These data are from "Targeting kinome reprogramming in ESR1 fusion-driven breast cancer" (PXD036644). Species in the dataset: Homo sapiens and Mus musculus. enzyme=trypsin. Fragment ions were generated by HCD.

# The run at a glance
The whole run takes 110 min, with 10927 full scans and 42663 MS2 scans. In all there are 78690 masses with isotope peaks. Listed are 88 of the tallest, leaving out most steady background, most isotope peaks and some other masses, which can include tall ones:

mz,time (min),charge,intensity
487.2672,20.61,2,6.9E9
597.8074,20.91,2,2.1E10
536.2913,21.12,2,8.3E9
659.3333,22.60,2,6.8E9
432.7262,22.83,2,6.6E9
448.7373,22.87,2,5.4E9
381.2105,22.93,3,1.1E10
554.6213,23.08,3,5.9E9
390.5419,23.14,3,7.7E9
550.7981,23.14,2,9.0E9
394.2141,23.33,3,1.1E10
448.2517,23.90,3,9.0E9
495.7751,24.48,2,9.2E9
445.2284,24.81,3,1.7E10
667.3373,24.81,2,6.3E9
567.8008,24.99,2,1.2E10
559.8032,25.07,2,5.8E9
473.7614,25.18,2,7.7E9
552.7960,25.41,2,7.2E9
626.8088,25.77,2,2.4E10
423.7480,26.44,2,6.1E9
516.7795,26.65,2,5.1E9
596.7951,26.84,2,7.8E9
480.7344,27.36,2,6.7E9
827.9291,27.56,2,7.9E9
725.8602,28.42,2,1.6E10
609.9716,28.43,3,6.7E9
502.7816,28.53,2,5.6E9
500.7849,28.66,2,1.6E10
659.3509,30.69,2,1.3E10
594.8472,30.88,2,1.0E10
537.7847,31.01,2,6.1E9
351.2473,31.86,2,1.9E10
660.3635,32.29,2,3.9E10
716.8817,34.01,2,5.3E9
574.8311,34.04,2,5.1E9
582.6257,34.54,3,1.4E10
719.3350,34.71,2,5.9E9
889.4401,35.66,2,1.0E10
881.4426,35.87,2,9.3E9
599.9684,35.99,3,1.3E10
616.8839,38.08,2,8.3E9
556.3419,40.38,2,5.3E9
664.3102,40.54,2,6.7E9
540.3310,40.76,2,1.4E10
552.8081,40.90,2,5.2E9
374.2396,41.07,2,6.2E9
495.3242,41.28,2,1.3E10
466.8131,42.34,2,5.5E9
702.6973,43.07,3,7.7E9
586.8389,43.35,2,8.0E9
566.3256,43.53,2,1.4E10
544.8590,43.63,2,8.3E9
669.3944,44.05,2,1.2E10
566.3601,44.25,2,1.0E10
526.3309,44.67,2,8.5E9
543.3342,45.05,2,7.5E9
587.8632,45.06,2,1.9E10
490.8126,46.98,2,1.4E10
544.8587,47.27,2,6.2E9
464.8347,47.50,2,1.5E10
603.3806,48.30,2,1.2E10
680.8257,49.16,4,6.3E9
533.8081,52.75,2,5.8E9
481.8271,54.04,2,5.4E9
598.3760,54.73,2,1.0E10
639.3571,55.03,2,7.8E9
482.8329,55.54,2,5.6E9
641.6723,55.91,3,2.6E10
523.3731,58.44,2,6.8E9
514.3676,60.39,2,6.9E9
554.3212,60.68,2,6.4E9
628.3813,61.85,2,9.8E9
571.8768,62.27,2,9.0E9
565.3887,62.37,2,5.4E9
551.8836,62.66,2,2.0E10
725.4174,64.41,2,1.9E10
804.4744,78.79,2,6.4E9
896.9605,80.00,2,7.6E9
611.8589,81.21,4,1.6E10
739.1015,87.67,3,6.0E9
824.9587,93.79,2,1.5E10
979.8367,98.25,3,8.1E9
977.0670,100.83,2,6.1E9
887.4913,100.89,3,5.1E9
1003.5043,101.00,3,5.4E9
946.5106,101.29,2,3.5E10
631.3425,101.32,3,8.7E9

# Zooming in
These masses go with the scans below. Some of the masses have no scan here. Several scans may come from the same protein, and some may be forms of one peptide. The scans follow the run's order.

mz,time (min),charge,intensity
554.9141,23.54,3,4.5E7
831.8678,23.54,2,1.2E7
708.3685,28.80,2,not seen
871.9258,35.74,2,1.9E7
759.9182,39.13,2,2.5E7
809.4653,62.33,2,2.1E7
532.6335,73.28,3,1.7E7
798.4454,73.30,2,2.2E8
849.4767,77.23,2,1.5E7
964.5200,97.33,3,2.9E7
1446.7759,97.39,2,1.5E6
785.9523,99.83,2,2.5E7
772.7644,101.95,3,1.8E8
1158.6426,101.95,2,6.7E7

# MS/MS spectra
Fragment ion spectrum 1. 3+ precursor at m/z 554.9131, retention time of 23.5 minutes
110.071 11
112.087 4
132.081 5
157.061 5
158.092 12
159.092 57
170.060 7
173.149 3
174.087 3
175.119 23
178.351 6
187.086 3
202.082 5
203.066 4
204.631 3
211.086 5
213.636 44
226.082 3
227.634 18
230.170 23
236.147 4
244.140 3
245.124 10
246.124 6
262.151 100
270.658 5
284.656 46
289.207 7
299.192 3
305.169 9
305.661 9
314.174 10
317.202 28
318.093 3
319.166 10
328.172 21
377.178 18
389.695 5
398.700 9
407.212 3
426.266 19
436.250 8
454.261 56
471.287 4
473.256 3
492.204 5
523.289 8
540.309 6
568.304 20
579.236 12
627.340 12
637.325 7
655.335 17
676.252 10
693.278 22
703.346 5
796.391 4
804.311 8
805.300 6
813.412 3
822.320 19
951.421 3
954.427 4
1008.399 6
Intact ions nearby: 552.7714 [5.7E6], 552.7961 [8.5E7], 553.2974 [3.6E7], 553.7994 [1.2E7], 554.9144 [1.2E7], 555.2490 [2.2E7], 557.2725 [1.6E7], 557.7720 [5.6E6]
Interpretation: [+229.1629]-SHNSWENSDDSR
Confidence in the match: near certain
Labelled peaks:
110.071: immonium H
112.087: immonium R-NH3
158.092: y_1-NH3+
159.092: immonium W
174.087: int. NS-CO
175.119: y_1+
202.082: int. NS
203.066: int. SD
227.634: b_2++
230.170: whole tag
244.140: y_2-H2O+
245.124: y_2-NH3+
262.151: y_2+
284.656: b_3++
289.207: a_1+
317.202: b_1+
318.093: int. SDD
319.166: b_4-H2O++
328.172: b_4++
377.178: y_3+
426.266: a_2+
436.250: b_2-H2O+
454.261: b_2+
492.204: y_4+
540.309: a_3+
568.304: b_3+
579.236: y_5+
627.340: a_4+
637.325: b_4-H2O+
655.335: b_4+
676.252: y_6-NH3+
693.278: y_6+
804.311: y_7-H2O+
805.300: y_7-NH3+
822.320: y_7+
1008.399: y_8+

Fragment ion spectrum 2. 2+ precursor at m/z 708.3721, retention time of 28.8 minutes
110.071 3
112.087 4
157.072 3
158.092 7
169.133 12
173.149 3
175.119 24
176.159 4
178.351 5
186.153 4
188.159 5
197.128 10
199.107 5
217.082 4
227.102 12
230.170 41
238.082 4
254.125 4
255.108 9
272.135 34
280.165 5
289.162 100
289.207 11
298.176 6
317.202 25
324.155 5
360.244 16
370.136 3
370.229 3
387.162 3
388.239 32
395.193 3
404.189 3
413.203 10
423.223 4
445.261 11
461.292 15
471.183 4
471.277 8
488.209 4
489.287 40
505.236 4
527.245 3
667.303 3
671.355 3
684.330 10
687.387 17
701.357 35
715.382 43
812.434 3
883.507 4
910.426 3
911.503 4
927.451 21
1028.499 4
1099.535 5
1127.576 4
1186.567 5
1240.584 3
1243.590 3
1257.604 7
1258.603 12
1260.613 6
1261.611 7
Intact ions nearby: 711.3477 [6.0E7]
Interpretation: [+229.1629]-SATPEPVTDNR
Confidence in the match: near certain
Labelled peaks:
112.087: immonium R-NH3
158.092: y_1-NH3+
169.133: int. PV-CO
175.119: y_1+
197.128: int. PV
199.107: int. TP
217.082: int. TD
227.102: int. PE
230.170: whole tag
272.135: y_2-NH3+
280.165: int. PVT-H2O
289.162: y_2+
289.207: a_1+
298.176: int. PVT
317.202: b_1+
324.155: int. PEP
360.244: a_2+
370.229: b_2-H2O+
387.162: y_3-NH3+
388.239: b_2+
404.189: y_3+
413.203: int. PVTD
423.223: int. PEPV
461.292: a_3+
471.277: b_3-H2O+
488.209: y_4-NH3+
489.287: b_3+
505.236: y_4+
527.245: int. PVTDN
684.330: y_6-NH3+
687.387: a_5+
701.357: y_6+
715.382: b_5+
812.434: b_6+
883.507: a_7+
910.426: y_8-NH3+
911.503: b_7+
927.451: y_8+
1028.499: y_9+
1099.535: y_10+
1127.576: b_9+

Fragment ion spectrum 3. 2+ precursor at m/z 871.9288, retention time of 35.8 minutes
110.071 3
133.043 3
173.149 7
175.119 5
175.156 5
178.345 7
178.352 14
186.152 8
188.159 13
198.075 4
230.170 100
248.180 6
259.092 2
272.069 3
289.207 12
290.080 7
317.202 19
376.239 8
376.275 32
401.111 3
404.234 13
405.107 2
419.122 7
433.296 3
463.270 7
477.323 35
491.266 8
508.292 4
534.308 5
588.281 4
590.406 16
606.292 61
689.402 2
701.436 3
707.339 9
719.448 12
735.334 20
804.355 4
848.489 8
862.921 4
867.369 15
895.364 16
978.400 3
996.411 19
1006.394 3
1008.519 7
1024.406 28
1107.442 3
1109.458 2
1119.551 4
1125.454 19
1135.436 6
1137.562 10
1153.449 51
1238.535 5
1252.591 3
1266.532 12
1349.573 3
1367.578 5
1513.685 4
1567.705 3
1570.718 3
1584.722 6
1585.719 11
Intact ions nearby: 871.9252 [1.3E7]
Interpretation: [+229.1629]-SSSDEC[+57.0215]EEITK[+229.1629]
Confidence in the match: near certain
Labelled peaks:
133.043: immonium C(cam)
230.170: whole tag
259.092: int. EE
272.069: int. EC[+57.0215]-H2O
289.207: a_1+
290.080: int. EC[+57.0215]
317.202: b_1+
376.239: a_2+
376.275: y_1+
401.111: int. EC[+57.0215]E-H2O
404.234: b_2+
405.107: int. DEC[+57.0215]
419.122: int. EC[+57.0215]E
463.270: a_3+
477.323: y_2+
491.266: b_3+
588.281: b_4-H2O+
590.406: y_3+
606.292: b_4+
701.436: y_4-H2O+
707.339: a_5+
719.448: y_4+
735.334: b_5+
848.489: y_5+
862.921: parent-H2O++
867.369: a_6+
895.364: b_6+
996.411: a_7+
1006.394: b_7-H2O+
1008.519: y_6+
1024.406: b_7+
1119.551: y_7-H2O+
1125.454: a_8+
1135.436: b_8-H2O+
1137.562: y_7+
1153.449: b_8+
1238.535: a_9+
1252.591: y_8+
1266.532: b_9+
1349.573: b_10-H2O+
1367.578: b_10+

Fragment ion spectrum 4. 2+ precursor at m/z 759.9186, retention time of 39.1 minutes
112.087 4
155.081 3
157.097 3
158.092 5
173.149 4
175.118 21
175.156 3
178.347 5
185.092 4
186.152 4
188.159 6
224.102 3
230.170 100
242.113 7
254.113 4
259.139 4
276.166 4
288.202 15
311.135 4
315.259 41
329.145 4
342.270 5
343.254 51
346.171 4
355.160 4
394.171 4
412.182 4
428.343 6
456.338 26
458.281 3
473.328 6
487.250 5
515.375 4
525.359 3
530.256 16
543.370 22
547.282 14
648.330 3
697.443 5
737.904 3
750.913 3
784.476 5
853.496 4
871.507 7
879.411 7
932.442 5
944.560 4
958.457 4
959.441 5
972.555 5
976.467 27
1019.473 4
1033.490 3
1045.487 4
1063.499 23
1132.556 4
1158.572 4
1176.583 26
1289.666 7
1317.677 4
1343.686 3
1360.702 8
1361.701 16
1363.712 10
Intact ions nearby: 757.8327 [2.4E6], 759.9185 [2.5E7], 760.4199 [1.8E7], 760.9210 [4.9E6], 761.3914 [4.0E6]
Interpretation: [+229.1629]-IISPGSSTPSSTR
Confidence in the match: near certain
Labelled peaks:
112.087: immonium R-NH3
155.081: int. PG
157.097: int. SP-CO
158.092: y_1-NH3+
175.118: y_1+
185.092: int. SP
224.102: int. SPG-H2O
230.170: whole tag
242.113: int. SPG
259.139: y_2-NH3+
276.166: y_2+
315.259: a_1+
329.145: int. SPGS
343.254: b_1+
346.171: y_3-NH3+
428.343: a_2+
456.338: b_2+
515.375: a_3+
525.359: b_3-H2O+
530.256: y_5-NH3+
543.370: b_3+
547.282: y_5+
648.330: y_6+
697.443: b_5+
750.913: parent-H2O++
784.476: b_6+
853.496: b_7-H2O+
871.507: b_7+
879.411: y_9+
944.560: a_8+
958.457: y_10-H2O+
959.441: y_10-NH3+
972.555: b_8+
976.467: y_10+
1045.487: y_11-H2O+
1063.499: y_11+
1158.572: y_12-H2O+
1176.583: y_12+

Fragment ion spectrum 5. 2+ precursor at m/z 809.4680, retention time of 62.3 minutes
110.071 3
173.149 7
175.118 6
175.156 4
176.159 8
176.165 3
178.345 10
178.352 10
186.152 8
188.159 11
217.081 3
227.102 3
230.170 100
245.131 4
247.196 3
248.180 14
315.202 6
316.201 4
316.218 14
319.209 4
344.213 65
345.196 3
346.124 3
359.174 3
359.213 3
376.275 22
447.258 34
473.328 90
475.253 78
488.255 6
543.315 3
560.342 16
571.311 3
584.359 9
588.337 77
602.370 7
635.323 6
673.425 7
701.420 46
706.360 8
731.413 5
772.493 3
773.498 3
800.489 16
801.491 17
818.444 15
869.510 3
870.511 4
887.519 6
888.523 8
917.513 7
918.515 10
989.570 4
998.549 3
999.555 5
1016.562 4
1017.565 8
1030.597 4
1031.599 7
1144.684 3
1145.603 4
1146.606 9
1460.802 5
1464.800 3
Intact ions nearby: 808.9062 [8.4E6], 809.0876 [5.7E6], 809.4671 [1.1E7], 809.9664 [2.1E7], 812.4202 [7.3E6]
Interpretation: [+229.1629]-NMLLVSEEPK[+229.1629]
Confidence in the match: near certain
Labelled peaks:
217.081: int. SE
227.102: int. EP
230.170: whole tag
245.131: int. ML
316.218: a_1+
344.213: b_1+
346.124: int. SEE
376.275: y_1+
447.258: a_2+
473.328: y_2+
475.253: b_2+
560.342: a_3+
571.311: b_3-NH3+
584.359: y_3-H2O+
588.337: b_3+
602.370: y_3+
673.425: a_4+
701.420: b_4+
731.413: y_4+
772.493: a_5+
800.489: b_5+
801.491: b_5+ iso1
818.444: y_5+
869.510: b_6-H2O+
887.519: b_6+
917.513: y_6+
998.549: b_7-H2O+
1016.562: b_7+
1030.597: y_7+
1145.603: b_8+

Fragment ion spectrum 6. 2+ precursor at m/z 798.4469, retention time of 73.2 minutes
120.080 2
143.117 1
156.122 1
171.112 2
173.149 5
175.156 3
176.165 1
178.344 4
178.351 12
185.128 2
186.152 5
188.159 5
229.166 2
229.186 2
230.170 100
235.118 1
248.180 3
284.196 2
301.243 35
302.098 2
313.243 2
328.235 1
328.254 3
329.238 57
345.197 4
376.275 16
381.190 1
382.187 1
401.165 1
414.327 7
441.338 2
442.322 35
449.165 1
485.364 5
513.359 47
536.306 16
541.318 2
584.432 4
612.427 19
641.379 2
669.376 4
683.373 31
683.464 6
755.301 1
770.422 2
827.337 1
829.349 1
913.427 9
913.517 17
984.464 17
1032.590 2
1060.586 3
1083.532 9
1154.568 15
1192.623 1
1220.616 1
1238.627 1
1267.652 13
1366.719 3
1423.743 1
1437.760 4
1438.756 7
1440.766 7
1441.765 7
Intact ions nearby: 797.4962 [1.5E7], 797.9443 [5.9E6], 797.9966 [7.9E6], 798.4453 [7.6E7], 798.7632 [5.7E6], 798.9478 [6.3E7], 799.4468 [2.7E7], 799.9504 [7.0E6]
Interpretation: [+229.1629]-VIAVADDFC[+57.0215]K[+229.1629]
Confidence in the match: near certain
Labelled peaks:
120.080: immonium F
143.117: int. AV-CO
171.112: int. AV
185.128: int. IA
230.170: whole tag
284.196: int. IAV
301.243: a_1+
302.098: int. ADD
329.238: b_1+
376.275: y_1+
401.165: int. VADD
414.327: a_2+
442.322: b_2+
449.165: int. ADDF
485.364: a_3+
513.359: b_3+
536.306: y_2+
584.432: a_4+
612.427: b_4+
683.373: y_3+
683.464: b_5+
913.427: y_5+
913.517: b_7+
984.464: y_6+
1032.590: a_8+
1060.586: b_8+
1083.532: y_7+
1154.568: y_8+
1192.623: a_9+
1220.616: b_9+
1267.652: y_9+

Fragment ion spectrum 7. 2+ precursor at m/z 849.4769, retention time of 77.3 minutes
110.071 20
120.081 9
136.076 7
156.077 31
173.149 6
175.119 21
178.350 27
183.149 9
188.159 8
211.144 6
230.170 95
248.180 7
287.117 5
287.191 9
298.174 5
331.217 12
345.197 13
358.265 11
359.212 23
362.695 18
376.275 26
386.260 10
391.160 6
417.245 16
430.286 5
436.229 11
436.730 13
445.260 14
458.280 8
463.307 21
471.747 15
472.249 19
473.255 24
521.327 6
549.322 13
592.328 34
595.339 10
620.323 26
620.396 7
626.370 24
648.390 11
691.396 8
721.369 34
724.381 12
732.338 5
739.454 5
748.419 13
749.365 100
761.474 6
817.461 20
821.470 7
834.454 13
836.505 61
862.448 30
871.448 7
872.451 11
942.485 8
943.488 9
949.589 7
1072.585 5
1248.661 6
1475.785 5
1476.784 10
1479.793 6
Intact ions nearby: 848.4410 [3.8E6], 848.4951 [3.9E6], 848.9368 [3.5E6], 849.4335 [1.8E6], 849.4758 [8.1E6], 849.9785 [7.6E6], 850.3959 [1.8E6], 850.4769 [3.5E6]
Interpretation: [+229.1629]-ENFEIPIYSK[+229.1629]
Confidence in the match: near certain
Labelled peaks:
120.081: immonium F
136.076: immonium Y
183.149: int. IP-CO
211.144: int. IP
230.170: whole tag
331.217: a_1+
358.265: y_1-H2O+
359.212: b_1+
376.275: y_1+
391.160: int. NFE
445.260: a_2+
463.307: y_2+
473.255: b_2+
592.328: a_3+
620.323: b_3+
626.370: y_3+
721.369: a_4+
732.338: b_4-NH3+
739.454: y_4+
749.365: b_4+
834.454: a_5+
836.505: y_5+
862.448: b_5+
949.589: y_6+
1072.585: b_7+

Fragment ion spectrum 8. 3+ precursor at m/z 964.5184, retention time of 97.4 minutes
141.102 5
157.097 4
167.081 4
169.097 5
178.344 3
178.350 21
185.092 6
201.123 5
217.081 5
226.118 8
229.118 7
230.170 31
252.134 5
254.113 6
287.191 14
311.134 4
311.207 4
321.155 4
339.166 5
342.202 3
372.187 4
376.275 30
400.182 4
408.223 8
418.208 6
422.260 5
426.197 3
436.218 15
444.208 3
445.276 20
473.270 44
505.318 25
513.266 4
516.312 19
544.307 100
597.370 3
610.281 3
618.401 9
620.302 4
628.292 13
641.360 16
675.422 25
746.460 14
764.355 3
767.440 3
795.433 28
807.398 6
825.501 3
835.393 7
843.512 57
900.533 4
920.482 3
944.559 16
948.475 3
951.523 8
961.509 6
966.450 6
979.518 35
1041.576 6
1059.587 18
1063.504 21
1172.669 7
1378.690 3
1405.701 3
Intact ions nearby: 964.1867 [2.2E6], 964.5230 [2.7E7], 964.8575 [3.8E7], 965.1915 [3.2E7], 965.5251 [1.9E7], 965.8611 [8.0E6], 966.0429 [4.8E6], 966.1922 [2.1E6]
Interpretation: [+229.1629]-GWAPPGPSPSSGALDLLDTPAGLEK[+229.1629]
Confidence in the match: near certain
Labelled peaks:
141.102: int. AP-CO
157.097: int. PS-CO
167.081: int. PS-H2O
169.097: int. AP
185.092: int. PS
201.123: int. LD-CO
217.081: int. DT
226.118: int. PAG
229.118: int. LD
230.170: whole tag
252.134: int. PPG
287.191: b_1+
339.166: int. PGPS
342.202: int. LDL
376.275: y_1+
400.182: int. PSSGA
422.260: y_6++
436.218: int. PPGPS
445.276: a_2+
473.270: b_2+
505.318: y_2+
513.266: int. PSSGAL
516.312: a_3+
544.307: b_3+
618.401: y_3+
641.360: b_4+
675.422: y_4+
746.460: y_5+
767.440: a_6+
795.433: b_6+
825.501: y_6-H2O+
843.512: y_6+
944.559: y_7+
951.523: a_8+
961.509: b_8-H2O+
979.518: b_8+
1041.576: y_8-H2O+
1059.587: y_8+
1172.669: y_9+
1378.690: b_13+

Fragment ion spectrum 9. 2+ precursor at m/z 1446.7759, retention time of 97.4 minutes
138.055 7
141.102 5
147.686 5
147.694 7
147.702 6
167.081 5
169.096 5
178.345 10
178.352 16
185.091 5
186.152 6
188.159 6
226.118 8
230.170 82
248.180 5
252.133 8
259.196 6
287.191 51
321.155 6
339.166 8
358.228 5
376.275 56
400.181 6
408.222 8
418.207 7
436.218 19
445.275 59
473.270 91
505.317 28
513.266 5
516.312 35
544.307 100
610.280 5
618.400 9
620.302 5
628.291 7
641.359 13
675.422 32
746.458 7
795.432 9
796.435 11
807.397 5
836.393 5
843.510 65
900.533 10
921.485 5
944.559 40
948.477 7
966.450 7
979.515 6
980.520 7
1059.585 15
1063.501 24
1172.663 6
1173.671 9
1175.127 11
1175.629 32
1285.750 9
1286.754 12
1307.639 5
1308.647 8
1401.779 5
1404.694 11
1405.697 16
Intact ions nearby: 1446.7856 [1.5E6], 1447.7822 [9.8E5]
Interpretation: [+229.1629]-GWAPPGPSPSSGALDLLDTPAGLEK[+229.1629] isolated at M+1
Confidence in the match: near certain
Labelled peaks:
141.102: int. AP-CO
167.081: int. PS-H2O
169.096: int. AP
185.091: int. PS
226.118: int. PAG
230.170: whole tag
252.133: int. PPG
259.196: a_1+
287.191: b_1+
339.166: int. PGPS
376.275: y_1+
400.181: int. PSSGA
436.218: int. PPGPS
445.275: a_2+
473.270: b_2+
505.317: y_2+
513.266: int. PSSGAL
516.312: a_3+
544.307: b_3+
618.400: y_3+
641.359: b_4+
675.422: y_4+
746.458: y_5+
795.432: b_6+
796.435: b_6+ iso1
843.510: y_6+
944.559: y_7+
979.515: b_8+
980.520: b_8+ iso1
1059.585: y_8+
1172.663: y_9+
1173.671: y_9+ iso1
1285.750: y_10+
1286.754: y_10+ iso1

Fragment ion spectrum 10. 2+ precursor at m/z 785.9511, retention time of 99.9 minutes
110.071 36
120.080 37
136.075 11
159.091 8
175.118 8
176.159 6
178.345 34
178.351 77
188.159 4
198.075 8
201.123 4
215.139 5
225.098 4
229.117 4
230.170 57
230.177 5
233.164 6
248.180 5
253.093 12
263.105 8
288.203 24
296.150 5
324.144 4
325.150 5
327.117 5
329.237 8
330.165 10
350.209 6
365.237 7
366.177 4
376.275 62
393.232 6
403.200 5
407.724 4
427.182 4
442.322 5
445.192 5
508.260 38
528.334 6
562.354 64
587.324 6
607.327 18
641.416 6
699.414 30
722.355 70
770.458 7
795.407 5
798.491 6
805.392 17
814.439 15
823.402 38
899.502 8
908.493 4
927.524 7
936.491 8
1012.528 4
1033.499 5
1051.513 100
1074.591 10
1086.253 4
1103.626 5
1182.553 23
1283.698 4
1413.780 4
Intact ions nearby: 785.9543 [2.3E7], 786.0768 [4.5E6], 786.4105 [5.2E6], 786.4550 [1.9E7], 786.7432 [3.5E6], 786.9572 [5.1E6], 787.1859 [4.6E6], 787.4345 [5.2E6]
Interpretation: [+229.1629]-VQALEEVLGDLR
Confidence in the match: very likely
Labelled peaks:
175.118: y_1+
230.170: whole tag
288.203: y_2+
329.237: b_1+
528.334: b_3+
641.416: b_4+
770.458: b_5+
899.502: b_6+
1283.698: b_10+
Likely co-fragmented peptide: [+229.1629]-YDVDTLDMVFLDHWK[+229.1629], 3+, precursor 785.74. Ions: y_1+ 376.275, b_2+ 508.260, y_2+ 562.354, b_3+ 607.327, y_3+ 699.414, b_4+ 722.355, y_4+ 814.439, b_5+ 823.402, y_5+ 927.524, b_6+ 936.491, b_7+ 1051.513, y_6+ 1074.591, b_8+ 1182.553

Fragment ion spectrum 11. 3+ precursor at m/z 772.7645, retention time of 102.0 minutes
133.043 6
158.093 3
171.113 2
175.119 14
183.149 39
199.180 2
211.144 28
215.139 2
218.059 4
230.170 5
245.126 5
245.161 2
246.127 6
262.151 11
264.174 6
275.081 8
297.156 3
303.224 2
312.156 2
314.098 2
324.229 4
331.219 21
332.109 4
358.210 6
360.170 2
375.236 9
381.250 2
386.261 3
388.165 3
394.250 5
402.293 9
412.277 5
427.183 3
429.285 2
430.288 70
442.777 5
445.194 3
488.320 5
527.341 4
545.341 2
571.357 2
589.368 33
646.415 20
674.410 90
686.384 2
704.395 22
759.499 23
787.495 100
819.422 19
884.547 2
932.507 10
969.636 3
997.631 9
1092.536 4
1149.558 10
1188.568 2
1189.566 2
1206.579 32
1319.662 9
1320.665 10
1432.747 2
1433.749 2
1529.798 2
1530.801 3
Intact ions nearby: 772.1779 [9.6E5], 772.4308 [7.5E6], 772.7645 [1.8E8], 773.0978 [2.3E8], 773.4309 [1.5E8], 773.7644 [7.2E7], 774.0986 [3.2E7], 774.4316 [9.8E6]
Interpretation: [+229.1629]-TVPFLPLLGGC[+57.0215]IDDTILSR
Confidence in the match: near certain
Labelled peaks:
133.043: immonium C(cam)
158.093: y_1-NH3+
171.113: int. LG
175.119: y_1+
183.149: int. LP-CO
211.144: int. LP
215.139: int. TI
218.059: int. GC[+57.0215]
230.170: whole tag
245.126: y_2-NH3+
262.151: y_2+
275.081: int. GGC[+57.0215]
303.224: a_1+
314.098: int. DDT-H2O
324.229: int. LPL
331.219: b_1+
332.109: int. DDT
358.210: y_3-NH3+
375.236: y_3+
381.250: int. PLLG
388.165: int. LGGC[+57.0215]
402.293: a_2+
412.277: b_2-H2O+
430.288: b_2+
445.194: int. IDDT
488.320: y_4+
527.341: b_3+
571.357: y_5-H2O+
589.368: y_5+
646.415: a_4+
674.410: b_4+
686.384: y_6-H2O+
704.395: y_6+
759.499: a_5+
787.495: b_5+
819.422: y_7+
884.547: b_6+
932.507: y_8+
969.636: a_7+
997.631: b_7+
1092.536: y_9+
1149.558: y_10+
1188.568: y_11-H2O+
1189.566: y_11-H2O+ iso1
1206.579: y_11+
1319.662: y_12+
1320.665: y_12+ iso1
1432.747: y_13+
1433.749: y_13+ iso1
1529.798: y_14+
1530.801: y_14+ iso1

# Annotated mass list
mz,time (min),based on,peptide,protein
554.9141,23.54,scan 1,[+229.1629]-SHNSWENSDDSR,EML4
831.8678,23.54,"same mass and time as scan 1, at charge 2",[+229.1629]-SHNSWENSDDSR,EML4
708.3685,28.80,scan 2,[+229.1629]-SATPEPVTDNR,RPRD2
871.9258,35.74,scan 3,[+229.1629]-SSSDEC[+57.0215]EEITK[+229.1629],KNL1
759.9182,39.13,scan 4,[+229.1629]-IISPGSSTPSSTR,RPRD2
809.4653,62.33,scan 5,[+229.1629]-NMLLVSEEPK[+229.1629],MRPL10
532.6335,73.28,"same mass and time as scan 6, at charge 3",[+229.1629]-VIAVADDFC[+57.0215]K[+229.1629],EML4
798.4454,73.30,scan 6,[+229.1629]-VIAVADDFC[+57.0215]K[+229.1629],EML4
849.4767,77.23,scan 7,[+229.1629]-ENFEIPIYSK[+229.1629],KNL1
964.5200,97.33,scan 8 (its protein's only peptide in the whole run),[+229.1629]-GWAPPGPSPSSGALDLLDTPAGLEK[+229.1629],ZMYM3 (rests on one peptide)
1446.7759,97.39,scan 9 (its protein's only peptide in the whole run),[+229.1629]-GWAPPGPSPSSGALDLLDTPAGLEK[+229.1629] isolated at M+1,ZMYM3 (rests on one peptide)
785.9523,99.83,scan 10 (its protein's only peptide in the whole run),[+229.1629]-VQALEEVLGDLR,CEP250 (rests on one peptide)
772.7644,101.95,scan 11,[+229.1629]-TVPFLPLLGGC[+57.0215]IDDTILSR,MRPL10
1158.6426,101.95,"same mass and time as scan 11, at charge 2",[+229.1629]-TVPFLPLLGGC[+57.0215]IDDTILSR,MRPL10

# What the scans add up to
- Scans 1 and 6: 2 peptides of Echinoderm microtubule-associated protein-like 4 (EML4, Q9HC35). These scans cover residues 181-192 and 803-812 of its 981 residues.
- Scans 2 and 4: 2 peptides of Regulation of nuclear pre-mRNA domain-containing protein 2 (RPRD2, Q5VT52). These scans cover residues 356-366 and 756-768 of its 1461 residues.
- Scans 3 and 7: 2 peptides of Outer kinetochore KNL1 complex subunit KNL1 (KNL1, Q8NG31). These scans cover residues 263-272 and 633-643 of its 2342 residues.
- Scans 5 and 11: 2 peptides of Large ribosomal subunit protein uL10m (MRPL10, Q7Z7H8). These scans cover residues 151-160 and 170-188 of its 261 residues.